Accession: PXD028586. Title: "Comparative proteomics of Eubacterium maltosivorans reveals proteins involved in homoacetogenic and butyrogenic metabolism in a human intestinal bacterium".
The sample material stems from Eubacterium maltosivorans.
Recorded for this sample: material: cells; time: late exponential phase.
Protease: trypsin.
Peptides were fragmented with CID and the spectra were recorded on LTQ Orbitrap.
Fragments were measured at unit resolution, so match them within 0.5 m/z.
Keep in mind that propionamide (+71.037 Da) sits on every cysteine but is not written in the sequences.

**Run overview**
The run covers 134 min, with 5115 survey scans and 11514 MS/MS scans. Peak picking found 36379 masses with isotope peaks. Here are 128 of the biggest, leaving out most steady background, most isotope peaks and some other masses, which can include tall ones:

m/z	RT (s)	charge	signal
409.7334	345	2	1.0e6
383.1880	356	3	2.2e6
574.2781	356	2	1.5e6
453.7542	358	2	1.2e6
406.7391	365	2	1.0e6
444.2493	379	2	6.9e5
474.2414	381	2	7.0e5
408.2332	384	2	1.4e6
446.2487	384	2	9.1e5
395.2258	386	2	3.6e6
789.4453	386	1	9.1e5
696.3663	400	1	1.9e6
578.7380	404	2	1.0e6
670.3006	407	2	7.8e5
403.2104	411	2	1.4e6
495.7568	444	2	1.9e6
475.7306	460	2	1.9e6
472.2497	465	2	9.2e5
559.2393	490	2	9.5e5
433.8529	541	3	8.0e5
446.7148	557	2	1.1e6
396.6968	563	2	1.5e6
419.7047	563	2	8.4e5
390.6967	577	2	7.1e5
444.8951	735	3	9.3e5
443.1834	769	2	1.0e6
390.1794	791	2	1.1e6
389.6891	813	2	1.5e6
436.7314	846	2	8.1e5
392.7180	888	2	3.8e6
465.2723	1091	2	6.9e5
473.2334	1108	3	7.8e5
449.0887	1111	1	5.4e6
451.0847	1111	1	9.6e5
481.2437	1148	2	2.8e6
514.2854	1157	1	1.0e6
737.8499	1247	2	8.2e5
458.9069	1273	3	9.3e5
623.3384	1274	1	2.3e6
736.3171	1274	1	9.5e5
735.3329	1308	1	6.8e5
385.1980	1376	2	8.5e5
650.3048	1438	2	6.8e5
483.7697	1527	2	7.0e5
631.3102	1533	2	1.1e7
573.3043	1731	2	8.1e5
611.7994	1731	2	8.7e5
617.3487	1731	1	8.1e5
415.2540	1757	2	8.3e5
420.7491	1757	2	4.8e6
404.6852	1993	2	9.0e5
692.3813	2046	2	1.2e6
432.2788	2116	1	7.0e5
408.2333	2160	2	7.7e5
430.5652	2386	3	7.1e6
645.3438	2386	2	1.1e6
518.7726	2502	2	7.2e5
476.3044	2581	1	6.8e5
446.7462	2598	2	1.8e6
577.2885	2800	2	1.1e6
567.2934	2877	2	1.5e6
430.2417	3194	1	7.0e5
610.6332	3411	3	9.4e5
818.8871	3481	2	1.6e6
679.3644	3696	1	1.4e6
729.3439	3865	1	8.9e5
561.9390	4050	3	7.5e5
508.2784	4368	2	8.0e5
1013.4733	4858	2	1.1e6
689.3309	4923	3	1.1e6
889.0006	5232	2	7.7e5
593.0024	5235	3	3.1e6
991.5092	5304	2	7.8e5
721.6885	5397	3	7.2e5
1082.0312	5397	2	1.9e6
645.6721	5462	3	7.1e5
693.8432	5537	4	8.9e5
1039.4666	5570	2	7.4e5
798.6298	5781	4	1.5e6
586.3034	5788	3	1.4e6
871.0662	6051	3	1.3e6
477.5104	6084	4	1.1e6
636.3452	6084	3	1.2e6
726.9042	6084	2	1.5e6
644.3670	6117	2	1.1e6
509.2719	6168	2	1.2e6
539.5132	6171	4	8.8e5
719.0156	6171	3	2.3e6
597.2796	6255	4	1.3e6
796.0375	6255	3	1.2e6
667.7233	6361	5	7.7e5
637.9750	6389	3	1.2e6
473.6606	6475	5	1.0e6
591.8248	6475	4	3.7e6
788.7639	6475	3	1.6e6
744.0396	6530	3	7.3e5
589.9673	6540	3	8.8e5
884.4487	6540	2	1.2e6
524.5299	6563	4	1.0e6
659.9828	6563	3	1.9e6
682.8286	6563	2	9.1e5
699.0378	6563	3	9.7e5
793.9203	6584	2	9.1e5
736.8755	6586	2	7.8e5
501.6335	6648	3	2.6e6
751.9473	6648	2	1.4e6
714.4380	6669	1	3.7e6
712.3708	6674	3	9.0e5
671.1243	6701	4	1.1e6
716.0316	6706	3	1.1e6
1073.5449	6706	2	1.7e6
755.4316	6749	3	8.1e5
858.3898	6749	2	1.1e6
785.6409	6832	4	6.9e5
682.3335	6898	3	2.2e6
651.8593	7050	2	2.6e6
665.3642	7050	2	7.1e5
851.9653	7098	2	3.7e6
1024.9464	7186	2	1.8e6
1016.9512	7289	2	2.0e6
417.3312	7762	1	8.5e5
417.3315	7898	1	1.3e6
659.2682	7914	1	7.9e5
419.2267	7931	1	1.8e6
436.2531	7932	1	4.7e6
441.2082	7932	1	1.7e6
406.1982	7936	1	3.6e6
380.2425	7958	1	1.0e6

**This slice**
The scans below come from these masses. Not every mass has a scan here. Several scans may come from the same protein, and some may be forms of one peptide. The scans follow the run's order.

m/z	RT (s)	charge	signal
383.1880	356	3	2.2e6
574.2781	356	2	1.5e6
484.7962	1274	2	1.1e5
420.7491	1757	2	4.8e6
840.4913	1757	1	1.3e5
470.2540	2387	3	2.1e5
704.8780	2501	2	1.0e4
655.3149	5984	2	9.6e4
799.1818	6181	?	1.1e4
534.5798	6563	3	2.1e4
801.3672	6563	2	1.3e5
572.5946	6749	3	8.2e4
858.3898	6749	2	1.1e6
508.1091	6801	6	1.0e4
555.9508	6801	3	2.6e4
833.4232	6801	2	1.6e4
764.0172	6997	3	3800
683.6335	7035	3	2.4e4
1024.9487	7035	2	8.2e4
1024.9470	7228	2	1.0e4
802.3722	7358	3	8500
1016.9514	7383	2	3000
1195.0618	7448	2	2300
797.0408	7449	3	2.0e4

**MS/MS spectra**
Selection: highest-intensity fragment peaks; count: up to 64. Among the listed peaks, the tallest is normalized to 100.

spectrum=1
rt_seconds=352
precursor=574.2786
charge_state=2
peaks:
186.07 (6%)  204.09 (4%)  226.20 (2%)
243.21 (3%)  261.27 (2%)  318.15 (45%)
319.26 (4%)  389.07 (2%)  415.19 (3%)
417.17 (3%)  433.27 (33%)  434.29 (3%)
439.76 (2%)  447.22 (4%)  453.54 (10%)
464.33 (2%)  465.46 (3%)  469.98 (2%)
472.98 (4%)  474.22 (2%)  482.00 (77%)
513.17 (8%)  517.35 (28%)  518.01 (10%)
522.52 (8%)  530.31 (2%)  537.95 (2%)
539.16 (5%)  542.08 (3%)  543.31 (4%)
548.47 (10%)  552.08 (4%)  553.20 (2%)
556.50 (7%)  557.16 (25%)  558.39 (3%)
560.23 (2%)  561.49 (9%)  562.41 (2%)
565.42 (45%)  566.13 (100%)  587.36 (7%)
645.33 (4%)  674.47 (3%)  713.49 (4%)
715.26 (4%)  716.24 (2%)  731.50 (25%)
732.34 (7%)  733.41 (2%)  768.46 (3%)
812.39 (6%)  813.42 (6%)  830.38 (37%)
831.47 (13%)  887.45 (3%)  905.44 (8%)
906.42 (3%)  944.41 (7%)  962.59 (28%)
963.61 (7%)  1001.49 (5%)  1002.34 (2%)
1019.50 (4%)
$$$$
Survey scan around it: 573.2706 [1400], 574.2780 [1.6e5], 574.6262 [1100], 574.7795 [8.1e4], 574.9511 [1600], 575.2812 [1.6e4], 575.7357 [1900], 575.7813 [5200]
Interpreted peaks: 204.09 [y2 +GK] | 261.27 [y3 +G] | 318.15 [y4 +G] | 433.27 [y5 +N(+0.98)] | 561.49 [y6 +K] | 674.47 [y7 +L] | 731.50 [y8 +G] | 905.44 [y9 +C] | 453.54 [y9²⁺] | 962.59 [y10 +G] | 482.00 [y10²⁺] | 517.35 [y11²⁺ +A] | 417.17 [b4] | 587.36 [b6 +GL] | 715.26 [b7 +K] | 830.38 [b8 +N(+0.98)] | 887.45 [b9 +G] | 944.41 [b10 +G] | 1001.49 [b11 +G] | 415.19 [y5-H2O] | 226.20 [b3-NH3] | 812.39 [b8-H2O] | 813.42 [b8-NH3] | 565.42 [prec-H2O²⁺] | 566.13 [prec-NH3²⁺] | 434.29 [y5 M+1] | 562.41 [y6 M+1] | 716.24 [b7 M+1] | 732.34 [y8 M+1] | 831.47 [b8 M+1] | 906.42 [y9 M+1] | 963.61 [y10 M+1] | 1002.34 [b11 M+1]
Candidates:
- NAGCGLKN(+0.98)GGGK (prob. 0.99)

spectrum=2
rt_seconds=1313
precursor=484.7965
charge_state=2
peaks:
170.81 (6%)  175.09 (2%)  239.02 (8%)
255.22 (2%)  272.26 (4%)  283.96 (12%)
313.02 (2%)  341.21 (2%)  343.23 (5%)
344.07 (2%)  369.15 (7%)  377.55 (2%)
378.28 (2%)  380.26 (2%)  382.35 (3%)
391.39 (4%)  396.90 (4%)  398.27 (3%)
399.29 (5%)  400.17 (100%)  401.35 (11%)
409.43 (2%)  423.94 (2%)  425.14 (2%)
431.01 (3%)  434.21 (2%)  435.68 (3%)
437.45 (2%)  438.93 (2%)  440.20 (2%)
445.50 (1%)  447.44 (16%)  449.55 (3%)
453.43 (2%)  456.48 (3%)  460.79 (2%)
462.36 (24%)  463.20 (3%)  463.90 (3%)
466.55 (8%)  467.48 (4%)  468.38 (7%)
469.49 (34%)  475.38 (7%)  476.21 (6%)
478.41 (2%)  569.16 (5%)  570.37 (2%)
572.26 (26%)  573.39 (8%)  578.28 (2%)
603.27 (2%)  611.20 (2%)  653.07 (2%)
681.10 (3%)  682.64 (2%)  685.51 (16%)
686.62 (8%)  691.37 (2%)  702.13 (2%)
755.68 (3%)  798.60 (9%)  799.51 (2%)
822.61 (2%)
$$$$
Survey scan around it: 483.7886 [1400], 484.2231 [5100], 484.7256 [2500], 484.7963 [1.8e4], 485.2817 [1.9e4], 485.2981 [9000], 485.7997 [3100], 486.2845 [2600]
Interpreted peaks: 400.17 [y3 +PRK] | 572.26 [y5 +GD] | 685.51 [y6 +I] | 798.60 [y7 +I] | 283.96 [b3 +AVI] | 569.16 [b6 +IGD] | 401.35 [y3 M+1] | 573.39 [y5 M+1] | 686.62 [y6 M+1] | 799.51 [y7 M+1]
Candidates:
- AVIIGDPRK (prob. 0.99)

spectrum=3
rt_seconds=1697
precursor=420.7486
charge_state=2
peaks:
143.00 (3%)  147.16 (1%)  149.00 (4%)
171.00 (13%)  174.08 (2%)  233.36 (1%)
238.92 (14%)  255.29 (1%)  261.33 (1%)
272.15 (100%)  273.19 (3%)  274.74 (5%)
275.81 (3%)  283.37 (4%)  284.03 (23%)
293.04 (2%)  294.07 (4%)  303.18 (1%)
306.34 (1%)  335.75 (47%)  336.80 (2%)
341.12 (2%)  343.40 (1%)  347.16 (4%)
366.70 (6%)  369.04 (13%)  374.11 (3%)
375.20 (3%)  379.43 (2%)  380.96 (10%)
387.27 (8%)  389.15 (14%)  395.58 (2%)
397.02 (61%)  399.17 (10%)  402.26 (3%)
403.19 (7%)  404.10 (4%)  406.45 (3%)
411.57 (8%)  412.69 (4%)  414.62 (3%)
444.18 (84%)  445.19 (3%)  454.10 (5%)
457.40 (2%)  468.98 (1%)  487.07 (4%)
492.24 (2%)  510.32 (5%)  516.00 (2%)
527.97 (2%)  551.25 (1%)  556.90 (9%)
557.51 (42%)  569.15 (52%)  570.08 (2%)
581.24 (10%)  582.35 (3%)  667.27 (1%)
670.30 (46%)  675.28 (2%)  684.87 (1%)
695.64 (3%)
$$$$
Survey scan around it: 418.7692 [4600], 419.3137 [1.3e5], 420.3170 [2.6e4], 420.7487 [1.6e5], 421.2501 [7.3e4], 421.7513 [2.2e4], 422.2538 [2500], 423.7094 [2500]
Relative to scan 2, this peptide measures about 128.10 Da lighter. Recurring here: that scan's b3 and b6. Shifted by that mass: that scan's y3 to 272.15 (y2 here), y5 to 444.18 (y4 here), y6 to 557.51 (y5 here), y7 to 670.30 (y6 here).
Interpreted peaks: 272.15 [y2 +PR] | 387.27 [y3 +D] | 444.18 [y4 +G] | 557.51 [y5 +I] | 670.30 [y6 +I] | 335.75 [y6²⁺] | 171.00 [b2 +AV] | 284.03 [b3 +I] | 397.02 [b4 +I] | 454.10 [b5 +G] | 569.15 [b6 +D] | 369.04 [y3-H2O] | 143.00 [a2] | 445.19 [y4 M+1] | 570.08 [b6 M+1]
Candidates:
- AVIIGDPR (prob. 0.99)

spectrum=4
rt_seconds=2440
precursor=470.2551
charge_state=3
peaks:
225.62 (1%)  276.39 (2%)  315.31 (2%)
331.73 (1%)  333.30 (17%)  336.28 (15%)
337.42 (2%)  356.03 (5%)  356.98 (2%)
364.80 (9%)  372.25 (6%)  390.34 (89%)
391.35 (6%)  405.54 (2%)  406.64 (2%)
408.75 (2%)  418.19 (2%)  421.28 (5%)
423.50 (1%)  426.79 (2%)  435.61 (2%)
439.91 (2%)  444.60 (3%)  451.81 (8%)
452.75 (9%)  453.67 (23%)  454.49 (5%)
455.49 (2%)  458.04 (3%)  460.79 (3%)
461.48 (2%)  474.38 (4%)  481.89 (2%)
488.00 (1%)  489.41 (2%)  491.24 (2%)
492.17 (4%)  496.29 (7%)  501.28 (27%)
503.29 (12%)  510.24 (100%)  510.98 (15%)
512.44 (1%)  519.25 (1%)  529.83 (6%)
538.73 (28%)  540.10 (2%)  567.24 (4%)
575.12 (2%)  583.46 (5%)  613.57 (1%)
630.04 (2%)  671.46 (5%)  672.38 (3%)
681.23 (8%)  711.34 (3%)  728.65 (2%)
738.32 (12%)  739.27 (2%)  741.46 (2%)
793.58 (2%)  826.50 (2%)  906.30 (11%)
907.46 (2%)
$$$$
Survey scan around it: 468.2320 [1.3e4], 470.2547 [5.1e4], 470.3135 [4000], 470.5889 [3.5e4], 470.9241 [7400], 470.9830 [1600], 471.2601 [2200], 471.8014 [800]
Interpreted peaks: 333.30 [y3 +GTR] | 390.34 [y4 +G] | 503.29 [y5 +L] | 671.46 [y7 +PA] | 336.28 [y7²⁺] | 364.80 [y8²⁺ +G] | 421.28 [y9²⁺ +L] | 681.23 [b6] | 738.32 [b7 +G] | 418.19 [b8²⁺ +P] | 906.30 [b9 +A] | 453.67 [b9²⁺] | 510.24 [b10²⁺ +L] | 538.73 [b11²⁺ +G] | 372.25 [y4-H2O] | 501.28 [b10-H2O²⁺] | 391.35 [y4 M+1] | 672.38 [y7 M+1] | 739.27 [b7 M+1] | 907.46 [b9 M+1]
Candidates:
- IHDTTLGPALGGTR (prob. 0.99)

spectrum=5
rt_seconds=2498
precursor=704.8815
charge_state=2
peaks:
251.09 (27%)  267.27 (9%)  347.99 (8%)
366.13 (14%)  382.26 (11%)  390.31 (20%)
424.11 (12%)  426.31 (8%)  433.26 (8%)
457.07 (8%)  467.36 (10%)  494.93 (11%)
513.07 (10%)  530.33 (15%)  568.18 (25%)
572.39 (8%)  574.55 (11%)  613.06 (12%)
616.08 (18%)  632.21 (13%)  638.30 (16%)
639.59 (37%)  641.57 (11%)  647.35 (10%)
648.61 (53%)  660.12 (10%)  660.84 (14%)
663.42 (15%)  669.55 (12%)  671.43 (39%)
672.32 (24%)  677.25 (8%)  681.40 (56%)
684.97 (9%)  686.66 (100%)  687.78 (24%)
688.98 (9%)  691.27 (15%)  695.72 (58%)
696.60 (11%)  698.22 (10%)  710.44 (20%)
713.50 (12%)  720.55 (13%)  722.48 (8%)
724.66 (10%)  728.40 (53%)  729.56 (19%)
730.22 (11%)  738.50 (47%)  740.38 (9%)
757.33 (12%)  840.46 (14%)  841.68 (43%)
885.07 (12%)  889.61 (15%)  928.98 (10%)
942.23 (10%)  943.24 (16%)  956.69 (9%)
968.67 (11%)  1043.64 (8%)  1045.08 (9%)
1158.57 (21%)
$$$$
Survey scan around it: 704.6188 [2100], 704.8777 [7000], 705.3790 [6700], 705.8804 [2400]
The same neutral mass as scan 4, in a different charge state. The peaks in common include scan 4's b6, b7, y4 and y7.
Interpreted peaks: 390.31 [y4] | 574.55 [y6 +AL] | 671.43 [y7 +P] | 728.40 [y8 +G] | 841.68 [y9 +L] | 1043.64 [y11 +TT] | 1158.57 [y12 +D] | 648.61 [y13²⁺ +H] | 251.09 [b2 +IH] | 366.13 [b3 +D] | 467.36 [b4 +T] | 568.18 [b5 +T] | 681.40 [b6 +L] | 738.50 [b7 +G] | 639.59 [y13-H2O²⁺] | 347.99 [b3-H2O] | 663.42 [b6-H2O] | 710.44 [y8-H2O or a7] | 695.72 [prec-H2O²⁺] | 729.56 [y8 M+1]
Candidates:
- IHDTTLGPALGGTR (prob. 0.99)

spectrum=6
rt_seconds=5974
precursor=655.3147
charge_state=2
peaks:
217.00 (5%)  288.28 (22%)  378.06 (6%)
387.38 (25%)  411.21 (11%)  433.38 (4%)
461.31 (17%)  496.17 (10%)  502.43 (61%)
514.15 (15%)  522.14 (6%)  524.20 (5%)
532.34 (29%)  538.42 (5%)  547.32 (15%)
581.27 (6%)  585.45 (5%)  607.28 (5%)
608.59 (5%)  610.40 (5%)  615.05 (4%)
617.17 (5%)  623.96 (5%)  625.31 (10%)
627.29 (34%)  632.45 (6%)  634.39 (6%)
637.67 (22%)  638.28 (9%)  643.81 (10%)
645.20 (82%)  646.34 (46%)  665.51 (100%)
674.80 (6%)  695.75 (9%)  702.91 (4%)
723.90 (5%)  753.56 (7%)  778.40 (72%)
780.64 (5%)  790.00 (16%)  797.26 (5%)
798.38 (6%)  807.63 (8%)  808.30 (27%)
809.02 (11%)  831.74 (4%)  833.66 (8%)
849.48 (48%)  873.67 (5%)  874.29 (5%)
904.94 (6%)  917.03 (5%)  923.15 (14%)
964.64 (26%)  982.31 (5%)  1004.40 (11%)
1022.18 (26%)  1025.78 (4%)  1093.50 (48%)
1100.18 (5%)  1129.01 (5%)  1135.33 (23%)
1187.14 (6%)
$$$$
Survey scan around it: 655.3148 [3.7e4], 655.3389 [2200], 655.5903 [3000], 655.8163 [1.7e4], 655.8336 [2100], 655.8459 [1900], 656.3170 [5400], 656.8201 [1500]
Interpreted peaks: 288.28 [y2 +LR] | 387.38 [y3 +V] | 502.43 [y4 +D] | 665.51 [y5 +Y] | 778.40 [y6 +L] | 849.48 [y7 +A] | 964.64 [y8 +D] | 1093.50 [y9 +E] | 547.32 [y9²⁺] | 217.00 [b2 +SE] | 461.31 [b4 +ED] | 532.34 [b5 +A] | 645.20 [b6 +L] | 808.30 [b7 +Y] | 923.15 [b8 +D] | 1022.18 [b9 +V] | 1135.33 [b10 +L] | 514.15 [b5-H2O] | 627.29 [b6-H2O] | 1004.40 [b9-H2O]
Candidates:
- SEEDALYDVLR (prob. 0.99)

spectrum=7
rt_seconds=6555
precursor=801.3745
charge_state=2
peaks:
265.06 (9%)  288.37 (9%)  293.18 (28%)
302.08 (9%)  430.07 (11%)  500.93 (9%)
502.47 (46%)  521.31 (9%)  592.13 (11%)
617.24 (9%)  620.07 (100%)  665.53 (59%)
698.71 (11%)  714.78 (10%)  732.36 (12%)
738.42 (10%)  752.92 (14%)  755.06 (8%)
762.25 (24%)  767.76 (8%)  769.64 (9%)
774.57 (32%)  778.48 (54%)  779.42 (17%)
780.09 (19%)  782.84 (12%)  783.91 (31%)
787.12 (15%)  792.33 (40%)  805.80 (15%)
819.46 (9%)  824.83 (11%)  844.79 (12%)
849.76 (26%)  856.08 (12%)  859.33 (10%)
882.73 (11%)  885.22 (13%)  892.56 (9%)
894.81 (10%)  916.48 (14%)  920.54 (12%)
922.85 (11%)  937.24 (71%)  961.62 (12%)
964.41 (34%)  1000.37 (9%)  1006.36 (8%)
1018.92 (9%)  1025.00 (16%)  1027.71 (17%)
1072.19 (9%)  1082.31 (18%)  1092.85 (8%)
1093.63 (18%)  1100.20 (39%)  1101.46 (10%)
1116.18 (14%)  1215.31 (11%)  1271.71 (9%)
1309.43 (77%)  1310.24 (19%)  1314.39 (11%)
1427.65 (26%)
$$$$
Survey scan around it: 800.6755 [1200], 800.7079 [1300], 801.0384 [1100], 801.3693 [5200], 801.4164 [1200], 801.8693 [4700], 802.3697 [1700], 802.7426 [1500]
Compared with scan 6, the neutral mass is about 292.12 Da heavier. Recurring here: that scan's y2, y4, y5, y6, y7, y8 and y9. Shifted by that mass: that scan's b6 to 937.24 (b8 here), b7 to 1100.20 (b9 here), b8 to 1215.31 (b10 here), b9 to 1314.39 (b11 here), b10 to 1427.65 (b12 here).
Interpreted peaks: 288.37 [y2 +LR] | 502.47 [y4 +DV] | 665.53 [y5 +Y] | 778.48 [y6 +L] | 849.76 [y7 +A] | 964.41 [y8 +D] | 1093.63 [y9 +E] | 1309.43 [y11 +SE] | 293.18 [b2 +YE] | 937.24 [b8] | 1100.20 [b9 +Y] | 1215.31 [b10 +D] | 1314.39 [b11 +V] | 1427.65 [b12 +L] | 620.07 [b5-H2O] | 265.06 [a2] | 792.33 [prec-H2O²⁺] | 779.42 [y6 M+1] | 1310.24 [y11 M+1]
Candidates:
- YESEEDALYDVLR (prob. 0.99)

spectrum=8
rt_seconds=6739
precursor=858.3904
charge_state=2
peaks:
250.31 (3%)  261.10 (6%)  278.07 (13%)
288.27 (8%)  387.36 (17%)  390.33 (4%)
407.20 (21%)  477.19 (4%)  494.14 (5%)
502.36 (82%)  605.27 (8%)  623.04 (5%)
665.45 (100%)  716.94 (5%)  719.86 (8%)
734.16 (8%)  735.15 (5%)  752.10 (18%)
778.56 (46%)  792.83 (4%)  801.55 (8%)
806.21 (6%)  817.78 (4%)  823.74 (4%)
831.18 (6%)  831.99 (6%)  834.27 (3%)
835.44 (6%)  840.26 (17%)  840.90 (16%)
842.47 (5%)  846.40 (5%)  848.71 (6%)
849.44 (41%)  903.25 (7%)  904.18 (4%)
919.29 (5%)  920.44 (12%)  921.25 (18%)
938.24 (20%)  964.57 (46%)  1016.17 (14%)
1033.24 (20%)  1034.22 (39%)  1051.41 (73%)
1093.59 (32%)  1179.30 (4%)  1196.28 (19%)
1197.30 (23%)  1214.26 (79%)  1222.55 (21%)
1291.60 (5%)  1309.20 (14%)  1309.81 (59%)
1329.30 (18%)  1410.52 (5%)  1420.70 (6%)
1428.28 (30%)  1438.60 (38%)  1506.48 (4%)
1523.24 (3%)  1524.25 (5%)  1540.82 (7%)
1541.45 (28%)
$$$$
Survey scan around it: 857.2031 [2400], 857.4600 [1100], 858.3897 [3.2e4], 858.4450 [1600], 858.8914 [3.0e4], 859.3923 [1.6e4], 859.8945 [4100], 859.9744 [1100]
Relative to scan 7, the neutral mass is about 114.03 Da heavier. The peaks in common include that scan's y2, y4, y5, y6, y8, y9 and y11. Moved by the same mass: that scan's b2 to 407.20 (b3 here), b8 to 1051.41 (b9 here), b9 to 1214.26 (b10 here), b10 to 1329.30 (b11 here), b12 to 1541.45 (b13 here).
Interpreted peaks: 288.27 [y2 +LR] | 387.36 [y3 +V] | 502.36 [y4 +D] | 665.45 [y5 +Y] | 778.56 [y6 +L] | 964.57 [y8 +DA] | 1093.59 [y9 +E] | 1222.55 [y10 +E] | 1309.81 [y11 +S] | 1438.60 [y12 +E] | 719.86 [y12²⁺] | 801.55 [y13²⁺ +Y] | 278.07 [b2 +NY] | 407.20 [b3 +E] | 494.14 [b4 +S] | 623.04 [b5 +E] | 752.10 [b6 +E] | 938.24 [b8 +DA] | 1051.41 [b9 +L] | 1214.26 [b10 +Y] | 1329.30 [b11 +D] | 1541.45 [b13 +VL] | 1291.60 [y11-H2O] | 1420.70 [y12-H2O] | 261.10 [b2-NH3] | 477.19 [b4-NH3] | 605.27 [b5-H2O] | 734.16 [b6-H2O] | 920.44 [b8-H2O] | 921.25 [b8-NH3] | 1033.24 [b9-H2O] | 1196.28 [b10-H2O] | 1197.30 [b10-NH3] | 1410.52 [b12-H2O]
Candidates:
- NYESEEDALYDVLR (prob. 0.99)

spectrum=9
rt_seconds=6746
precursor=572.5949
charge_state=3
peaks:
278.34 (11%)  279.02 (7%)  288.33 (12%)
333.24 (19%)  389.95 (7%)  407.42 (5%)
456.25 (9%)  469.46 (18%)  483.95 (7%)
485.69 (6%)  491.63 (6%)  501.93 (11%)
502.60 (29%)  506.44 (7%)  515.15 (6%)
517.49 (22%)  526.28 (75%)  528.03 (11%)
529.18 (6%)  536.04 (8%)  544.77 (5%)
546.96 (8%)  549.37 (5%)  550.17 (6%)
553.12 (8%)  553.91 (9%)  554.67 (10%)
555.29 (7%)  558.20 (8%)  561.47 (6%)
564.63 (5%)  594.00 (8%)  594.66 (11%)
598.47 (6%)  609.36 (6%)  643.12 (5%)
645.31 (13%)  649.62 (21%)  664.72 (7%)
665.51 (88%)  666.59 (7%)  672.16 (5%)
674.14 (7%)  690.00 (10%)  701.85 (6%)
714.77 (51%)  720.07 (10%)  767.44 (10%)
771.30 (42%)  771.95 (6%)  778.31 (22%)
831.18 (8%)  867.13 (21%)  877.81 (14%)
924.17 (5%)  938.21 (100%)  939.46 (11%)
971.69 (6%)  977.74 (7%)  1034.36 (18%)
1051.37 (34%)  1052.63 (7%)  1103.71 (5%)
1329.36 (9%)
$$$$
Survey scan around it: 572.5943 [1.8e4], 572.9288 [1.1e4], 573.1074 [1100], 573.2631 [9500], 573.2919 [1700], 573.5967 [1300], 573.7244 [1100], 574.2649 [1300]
The same neutral mass as scan 8, at another charge and at about the same time. Recurring here: scan 8's b8, b9, b11, y2, y6 and y12²⁺.
Interpreted peaks: 288.33 [y2 +LR] | 333.24 [y5²⁺ +YDV] | 778.31 [y6 +L] | 720.07 [y12²⁺] | 867.13 [b7] | 938.21 [b8 +A] | 469.46 [b8²⁺] | 1051.37 [b9 +L] | 526.28 [b9²⁺] | 1329.36 [b11 +YD] | 714.77 [b12²⁺ +V] | 771.30 [b13²⁺ +L] | 1034.36 [b9-NH3] | 665.51 [b11²⁺ or y5]
Candidates:
- NYESEEDALYDVLR (prob. 0.99)

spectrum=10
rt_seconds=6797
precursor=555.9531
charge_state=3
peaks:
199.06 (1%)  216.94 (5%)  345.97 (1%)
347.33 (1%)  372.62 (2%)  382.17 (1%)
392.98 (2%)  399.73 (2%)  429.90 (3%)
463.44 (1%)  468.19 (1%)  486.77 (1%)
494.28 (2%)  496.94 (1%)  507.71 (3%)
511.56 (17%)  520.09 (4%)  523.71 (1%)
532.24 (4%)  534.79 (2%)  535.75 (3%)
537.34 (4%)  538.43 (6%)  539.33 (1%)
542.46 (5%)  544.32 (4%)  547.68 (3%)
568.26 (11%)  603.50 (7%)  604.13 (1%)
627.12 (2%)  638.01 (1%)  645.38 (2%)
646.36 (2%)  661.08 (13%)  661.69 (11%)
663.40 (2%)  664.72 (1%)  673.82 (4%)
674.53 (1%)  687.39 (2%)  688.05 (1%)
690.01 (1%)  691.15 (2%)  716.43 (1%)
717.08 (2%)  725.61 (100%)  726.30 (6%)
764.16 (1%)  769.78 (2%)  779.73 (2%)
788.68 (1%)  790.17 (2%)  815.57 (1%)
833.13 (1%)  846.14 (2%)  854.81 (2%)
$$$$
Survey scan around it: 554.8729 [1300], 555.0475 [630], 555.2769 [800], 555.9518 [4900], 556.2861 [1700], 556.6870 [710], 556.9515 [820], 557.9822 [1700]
Against scan 6, the neutral mass is about 356.22 Da heavier. Shared peaks include scan 6's b2, b5 and b6. Shifted by that mass, divided by the ion's charge: that scan's y9²⁺ to 725.61 (y12²⁺ here).
Interpreted peaks: 429.90 [y7²⁺] | 511.56 [y8²⁺ +Y] | 603.50 [y10²⁺ +AL] | 661.08 [y11²⁺ +D] | 725.61 [y12²⁺ +E] | 216.94 [b2 +SE] | 532.24 [b5 +EDA] | 645.38 [b6 +L] | 568.26 [b10²⁺ or y9²⁺]
Candidates:
- SEEDALYDVLRLSR (prob. 0.99)

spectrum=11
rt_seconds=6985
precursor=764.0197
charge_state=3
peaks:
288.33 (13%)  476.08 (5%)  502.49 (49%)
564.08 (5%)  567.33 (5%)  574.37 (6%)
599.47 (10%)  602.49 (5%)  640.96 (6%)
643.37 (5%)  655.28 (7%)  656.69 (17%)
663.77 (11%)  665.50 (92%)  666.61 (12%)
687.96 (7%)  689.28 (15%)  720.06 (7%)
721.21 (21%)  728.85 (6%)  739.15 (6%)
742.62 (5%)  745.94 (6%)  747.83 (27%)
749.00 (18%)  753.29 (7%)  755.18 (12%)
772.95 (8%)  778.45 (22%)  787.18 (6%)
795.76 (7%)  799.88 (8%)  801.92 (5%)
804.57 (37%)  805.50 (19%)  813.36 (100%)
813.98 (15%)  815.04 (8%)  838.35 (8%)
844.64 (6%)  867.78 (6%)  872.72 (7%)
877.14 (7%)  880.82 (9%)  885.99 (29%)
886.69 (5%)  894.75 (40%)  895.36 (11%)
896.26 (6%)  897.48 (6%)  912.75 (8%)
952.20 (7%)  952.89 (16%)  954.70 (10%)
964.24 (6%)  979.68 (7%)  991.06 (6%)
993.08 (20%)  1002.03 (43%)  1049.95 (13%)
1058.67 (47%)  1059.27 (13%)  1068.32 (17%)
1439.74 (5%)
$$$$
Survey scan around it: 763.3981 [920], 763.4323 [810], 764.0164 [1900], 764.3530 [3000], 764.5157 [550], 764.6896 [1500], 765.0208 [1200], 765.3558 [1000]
Against scan 8, this peptide measures about 574.27 Da heavier. Recurring here: that scan's y2, y4, y5, y6 and y12²⁺. Moved by the same mass: that scan's b4 to 1068.32 (b8 here).
Interpreted peaks: 288.33 [y2 +LR] | 502.49 [y4 +DV] | 665.50 [y5 +Y] | 778.45 [y6 +L] | 720.06 [y12²⁺] | 689.28 [b5] | 1068.32 [b8 +YES] | 599.47 [b9²⁺ +E] | 663.77 [b10²⁺ +E] | 721.21 [b11²⁺ +D] | 813.36 [b13²⁺ +AL] | 894.75 [b14²⁺ +Y] | 952.89 [b15²⁺ +D] | 1002.03 [b16²⁺ +V] | 1058.67 [b17²⁺ +L] | 747.83 [b12-H2O²⁺] | 804.57 [b13-H2O²⁺] | 885.99 [b14-H2O²⁺] | 993.08 [b16-H2O²⁺] | 1049.95 [b17-H2O²⁺ or b17-NH3²⁺] | 666.61 [y5 M+1]
Candidates:
- TRMWNYESEEDALYDVLR (prob. 0.99)

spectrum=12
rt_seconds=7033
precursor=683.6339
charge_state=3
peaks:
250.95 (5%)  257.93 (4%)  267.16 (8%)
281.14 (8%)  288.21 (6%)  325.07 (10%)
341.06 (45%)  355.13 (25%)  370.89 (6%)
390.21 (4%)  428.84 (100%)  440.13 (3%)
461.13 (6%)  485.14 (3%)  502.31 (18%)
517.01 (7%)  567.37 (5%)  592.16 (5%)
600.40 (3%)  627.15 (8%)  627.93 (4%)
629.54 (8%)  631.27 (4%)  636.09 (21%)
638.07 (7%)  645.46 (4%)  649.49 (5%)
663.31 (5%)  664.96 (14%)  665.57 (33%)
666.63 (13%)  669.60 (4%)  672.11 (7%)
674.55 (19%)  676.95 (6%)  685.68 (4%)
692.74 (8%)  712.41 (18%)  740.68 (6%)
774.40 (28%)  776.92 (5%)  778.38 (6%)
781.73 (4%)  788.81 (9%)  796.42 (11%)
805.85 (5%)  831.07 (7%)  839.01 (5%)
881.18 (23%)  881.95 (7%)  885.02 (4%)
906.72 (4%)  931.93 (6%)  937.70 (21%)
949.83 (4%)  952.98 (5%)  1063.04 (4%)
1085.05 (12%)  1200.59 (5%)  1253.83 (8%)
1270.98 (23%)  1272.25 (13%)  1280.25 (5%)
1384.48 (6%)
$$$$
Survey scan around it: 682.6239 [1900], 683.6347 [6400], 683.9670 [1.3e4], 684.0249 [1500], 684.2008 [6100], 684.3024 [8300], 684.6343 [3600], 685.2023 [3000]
Against scan 11, the neutral mass is about 241.16 Da lighter. Shared peaks include that scan's y4. Moved by the same mass, divided by the ion's charge: that scan's b11²⁺ to 600.40 (b9²⁺ here), b14²⁺ to 774.40 (b12²⁺ here), b16²⁺ to 881.18 (b14²⁺ here), b17²⁺ to 937.70 (b15²⁺ here).
Interpreted peaks: 502.31 [y4] | 664.96 [y5 +Y] | 1085.05 [b8] | 600.40 [b9²⁺ +D] | 1270.98 [b10 +A] | 636.09 [b10²⁺] | 774.40 [b12²⁺ +LY] | 881.18 [b14²⁺ +DV] | 937.70 [b15²⁺ +L]
Candidates:
- M(+15.99)WNYESEEDALYDVLR (prob. 0.90)

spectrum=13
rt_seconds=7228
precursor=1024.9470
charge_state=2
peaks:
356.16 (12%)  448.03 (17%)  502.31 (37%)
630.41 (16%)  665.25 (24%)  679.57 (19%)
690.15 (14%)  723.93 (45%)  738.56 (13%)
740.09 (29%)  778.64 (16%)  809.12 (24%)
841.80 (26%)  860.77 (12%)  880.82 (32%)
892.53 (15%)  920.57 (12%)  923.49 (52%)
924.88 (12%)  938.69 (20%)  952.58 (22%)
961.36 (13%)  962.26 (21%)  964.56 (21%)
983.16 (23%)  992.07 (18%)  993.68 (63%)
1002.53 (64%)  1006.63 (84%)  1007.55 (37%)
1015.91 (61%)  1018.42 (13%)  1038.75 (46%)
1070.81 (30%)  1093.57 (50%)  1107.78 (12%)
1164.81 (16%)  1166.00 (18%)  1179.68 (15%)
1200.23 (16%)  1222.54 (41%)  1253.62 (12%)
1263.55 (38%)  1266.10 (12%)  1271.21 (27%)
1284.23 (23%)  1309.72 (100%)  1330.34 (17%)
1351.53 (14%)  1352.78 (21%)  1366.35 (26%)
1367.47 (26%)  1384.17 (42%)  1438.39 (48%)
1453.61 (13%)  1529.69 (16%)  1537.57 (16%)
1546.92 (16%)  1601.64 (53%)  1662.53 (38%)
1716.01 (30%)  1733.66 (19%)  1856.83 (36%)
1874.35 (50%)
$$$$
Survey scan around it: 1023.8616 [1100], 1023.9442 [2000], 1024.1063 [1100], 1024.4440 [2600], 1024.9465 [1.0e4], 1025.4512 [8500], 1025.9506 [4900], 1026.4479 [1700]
The same neutral mass as scan 12, at another charge, but 3 min later. Shared peaks include scan 12's b10, y4 and y5.
Interpreted peaks: 502.31 [y4] | 665.25 [y5 +Y] | 964.56 [y8 +DAL] | 1093.57 [y9 +E] | 1222.54 [y10 +E] | 1309.72 [y11 +S] | 1438.39 [y12 +E] | 1601.64 [y13 +Y] | 1716.01 [y14 +N] | 448.03 [b3 +M(+15.99)WN] | 740.09 [b5 +YE] | 1200.23 [b9] | 1271.21 [b10 +A] | 1662.53 [b13 +LYD] | 809.12 [b6-H2O] | 1366.35 [b11-H2O] | 1367.47 [b11-NH3] | 1733.66 [a14] | 1015.91 [prec-H2O²⁺]
Candidates:
- M(+15.99)WNYESEEDALYDVLR (prob. 0.95)

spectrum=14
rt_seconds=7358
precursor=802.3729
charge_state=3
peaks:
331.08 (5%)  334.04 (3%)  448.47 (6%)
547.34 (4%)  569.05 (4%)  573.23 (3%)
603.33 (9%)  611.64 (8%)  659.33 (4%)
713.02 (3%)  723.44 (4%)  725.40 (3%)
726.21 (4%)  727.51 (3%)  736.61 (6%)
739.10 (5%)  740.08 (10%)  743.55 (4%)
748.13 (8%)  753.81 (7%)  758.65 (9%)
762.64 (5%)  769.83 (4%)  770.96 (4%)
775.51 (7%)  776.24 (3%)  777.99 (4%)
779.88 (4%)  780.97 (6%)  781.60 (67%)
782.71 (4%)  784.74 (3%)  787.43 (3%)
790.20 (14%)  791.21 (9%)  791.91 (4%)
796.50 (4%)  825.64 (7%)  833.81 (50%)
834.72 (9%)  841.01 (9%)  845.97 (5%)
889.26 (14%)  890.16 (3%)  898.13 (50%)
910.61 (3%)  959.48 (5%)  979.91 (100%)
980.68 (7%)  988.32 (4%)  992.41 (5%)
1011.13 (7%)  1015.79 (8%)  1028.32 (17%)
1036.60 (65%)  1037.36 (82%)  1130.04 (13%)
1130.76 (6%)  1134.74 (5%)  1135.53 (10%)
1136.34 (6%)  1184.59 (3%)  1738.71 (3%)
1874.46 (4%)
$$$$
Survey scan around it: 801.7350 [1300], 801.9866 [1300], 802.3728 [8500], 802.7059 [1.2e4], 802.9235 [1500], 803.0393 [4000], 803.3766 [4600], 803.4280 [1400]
Interpreted peaks: 743.55 [y6] | 1134.74 [y9 +LYD] | 603.33 [y10²⁺ +A] | 790.20 [y13²⁺ +EED] | 833.81 [y14²⁺ +S] | 898.13 [y15²⁺ +E] | 979.91 [y16²⁺ +Y] | 1036.60 [y17²⁺ +N] | 334.04 [b2 +M(+15.99)W] | 740.08 [b5 +NYE] | 1015.79 [b16²⁺] | 780.97 [y13-H2O²⁺] | 1028.32 [y17-NH3²⁺] | 889.26 [y15-H2O²⁺ or y15-NH3²⁺] | 796.50 [prec-H2O³⁺]
Candidates:
- M(+15.99)WNYESEEDALYDVLRLSR (prob. 0.98)

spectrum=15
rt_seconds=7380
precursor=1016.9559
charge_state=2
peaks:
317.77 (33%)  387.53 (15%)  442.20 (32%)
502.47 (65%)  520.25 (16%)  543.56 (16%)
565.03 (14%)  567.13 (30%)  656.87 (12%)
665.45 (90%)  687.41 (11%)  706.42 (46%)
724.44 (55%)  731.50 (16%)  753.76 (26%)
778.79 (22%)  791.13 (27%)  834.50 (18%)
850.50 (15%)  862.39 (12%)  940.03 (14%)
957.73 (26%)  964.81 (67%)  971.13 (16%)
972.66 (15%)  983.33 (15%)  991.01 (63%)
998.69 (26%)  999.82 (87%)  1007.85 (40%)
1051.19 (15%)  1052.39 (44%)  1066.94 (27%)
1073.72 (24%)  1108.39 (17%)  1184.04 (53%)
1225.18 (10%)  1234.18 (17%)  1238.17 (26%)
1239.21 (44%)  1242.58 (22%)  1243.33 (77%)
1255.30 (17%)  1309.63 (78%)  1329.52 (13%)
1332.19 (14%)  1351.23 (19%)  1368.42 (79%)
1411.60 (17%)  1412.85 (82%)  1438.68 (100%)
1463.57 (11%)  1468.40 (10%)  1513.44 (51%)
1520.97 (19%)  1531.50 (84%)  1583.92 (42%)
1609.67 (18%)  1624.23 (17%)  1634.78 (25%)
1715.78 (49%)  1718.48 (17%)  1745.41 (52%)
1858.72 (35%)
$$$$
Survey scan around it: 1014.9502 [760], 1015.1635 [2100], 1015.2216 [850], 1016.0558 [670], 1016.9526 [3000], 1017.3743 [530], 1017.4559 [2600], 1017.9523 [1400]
Compared with scan 13, this peptide measures about 15.98 Da lighter. Recurring here: that scan's y4, y5, y8, y11, y12 and y14. Shifted by that mass: scan 13's b5 to 724.44, b10 to 1255.30.
Interpreted peaks: 502.47 [y4] | 665.45 [y5 +Y] | 964.81 [y8 +DAL] | 1309.63 [y11 +SEE] | 1438.68 [y12 +E] | 1715.78 [y14 +NY] | 724.44 [b5] | 1255.30 [b10] | 1368.42 [b11 +L] | 1531.50 [b12 +Y] | 1858.72 [b15 +DVL] | 1052.39 [b8-NH3] | 1007.85 [prec-H2O²⁺]
Candidates:
- MWNYESEEDALYDVLR (prob. 0.99)

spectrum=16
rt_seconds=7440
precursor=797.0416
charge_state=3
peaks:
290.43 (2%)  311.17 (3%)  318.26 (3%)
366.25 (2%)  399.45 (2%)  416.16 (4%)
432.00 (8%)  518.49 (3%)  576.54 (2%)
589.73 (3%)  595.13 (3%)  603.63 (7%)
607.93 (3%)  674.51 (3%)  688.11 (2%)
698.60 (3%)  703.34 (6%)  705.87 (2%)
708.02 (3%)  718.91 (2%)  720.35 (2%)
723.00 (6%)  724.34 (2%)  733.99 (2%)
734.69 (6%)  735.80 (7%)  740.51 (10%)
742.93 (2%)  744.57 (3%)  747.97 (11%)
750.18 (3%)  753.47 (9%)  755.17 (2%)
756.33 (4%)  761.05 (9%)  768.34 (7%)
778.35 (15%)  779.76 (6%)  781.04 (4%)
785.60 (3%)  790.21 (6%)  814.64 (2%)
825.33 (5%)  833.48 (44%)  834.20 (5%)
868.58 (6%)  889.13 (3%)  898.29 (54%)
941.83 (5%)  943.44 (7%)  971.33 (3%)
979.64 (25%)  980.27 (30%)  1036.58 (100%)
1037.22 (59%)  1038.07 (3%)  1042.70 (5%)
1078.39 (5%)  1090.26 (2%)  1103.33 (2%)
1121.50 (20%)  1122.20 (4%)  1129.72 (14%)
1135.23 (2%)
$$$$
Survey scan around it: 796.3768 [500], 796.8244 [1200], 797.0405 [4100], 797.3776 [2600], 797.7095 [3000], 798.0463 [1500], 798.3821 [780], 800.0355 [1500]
Against scan 14, the neutral mass is about 15.99 Da lighter. The peaks in common include that scan's y14²⁺, y15²⁺, y16²⁺ and y17²⁺. Shifted by that mass: scan 14's b2 to 318.26, b5 to 724.34.
Interpreted peaks: 833.48 [y14²⁺] | 898.29 [y15²⁺ +E] | 979.64 [y16²⁺ +Y] | 1036.58 [y17²⁺ +N] | 1129.72 [y18²⁺ +W] | 753.47 [y18³⁺] | 318.26 [b2 +MW] | 595.13 [b4 +NY] | 724.34 [b5 +E]
Candidates:
- MWNYESEEDALYDVLRLSR (prob. 0.90)

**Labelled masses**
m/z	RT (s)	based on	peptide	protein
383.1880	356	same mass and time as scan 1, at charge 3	NAGCGLKN(+0.98)GGGK	Glu/Leu/Phe/Val dehydrogenase (A0A4P9CF56)
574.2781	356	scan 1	NAGCGLKN(+0.98)GGGK	Glu/Leu/Phe/Val dehydrogenase (A0A4P9CF56)
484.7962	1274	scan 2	AVIIGDPRK	Glu/Leu/Phe/Val dehydrogenase (A0A4P9CF56)
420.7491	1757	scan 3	AVIIGDPR	Glu/Leu/Phe/Val dehydrogenase (A0A4P9CF56)
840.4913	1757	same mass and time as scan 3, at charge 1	AVIIGDPR	Glu/Leu/Phe/Val dehydrogenase (A0A4P9CF56)
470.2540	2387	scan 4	IHDTTLGPALGGTR	Glu/Leu/Phe/Val dehydrogenase (A0A4P9CF56)
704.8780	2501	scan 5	IHDTTLGPALGGTR	Glu/Leu/Phe/Val dehydrogenase (A0A4P9CF56)
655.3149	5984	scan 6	SEEDALYDVLR	Glu/Leu/Phe/Val dehydrogenase (A0A4P9CF56)
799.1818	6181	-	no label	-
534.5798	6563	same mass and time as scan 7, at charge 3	YESEEDALYDVLR	Glu/Leu/Phe/Val dehydrogenase (A0A4P9CF56)
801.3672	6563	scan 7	YESEEDALYDVLR	Glu/Leu/Phe/Val dehydrogenase (A0A4P9CF56)
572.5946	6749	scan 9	NYESEEDALYDVLR	Glu/Leu/Phe/Val dehydrogenase (A0A4P9CF56)
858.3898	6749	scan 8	NYESEEDALYDVLR	Glu/Leu/Phe/Val dehydrogenase (A0A4P9CF56)
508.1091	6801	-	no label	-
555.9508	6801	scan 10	SEEDALYDVLRLSR	Glu/Leu/Phe/Val dehydrogenase (A0A4P9CF56)
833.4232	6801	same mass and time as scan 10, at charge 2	SEEDALYDVLRLSR	Glu/Leu/Phe/Val dehydrogenase (A0A4P9CF56)
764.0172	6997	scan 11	TRMWNYESEEDALYDVLR	Glu/Leu/Phe/Val dehydrogenase (A0A4P9CF56)
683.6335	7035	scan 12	M(+15.99)WNYESEEDALYDVLR	Glu/Leu/Phe/Val dehydrogenase (A0A4P9CF56)
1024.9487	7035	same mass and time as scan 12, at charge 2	M(+15.99)WNYESEEDALYDVLR	Glu/Leu/Phe/Val dehydrogenase (A0A4P9CF56)
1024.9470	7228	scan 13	M(+15.99)WNYESEEDALYDVLR	Glu/Leu/Phe/Val dehydrogenase (A0A4P9CF56)
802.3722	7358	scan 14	M(+15.99)WNYESEEDALYDVLRLSR	Glu/Leu/Phe/Val dehydrogenase (A0A4P9CF56)
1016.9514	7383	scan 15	MWNYESEEDALYDVLR	Glu/Leu/Phe/Val dehydrogenase (A0A4P9CF56)
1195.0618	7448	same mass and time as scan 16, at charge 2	MWNYESEEDALYDVLRLSR	Glu/Leu/Phe/Val dehydrogenase (A0A4P9CF56)
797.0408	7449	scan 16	MWNYESEEDALYDVLRLSR	Glu/Leu/Phe/Val dehydrogenase (A0A4P9CF56)

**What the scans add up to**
- Scans 1, 2, 3, 4, 5, 6, 7, 8, 9, 10, 11, 12, 13, 14, 15 and 16: 11 peptides of Glu/Leu/Phe/Val dehydrogenase (CPZ25_019405, A0A4P9CF56). These scans cover residues 31-63 and 69-89 of its 347 residues.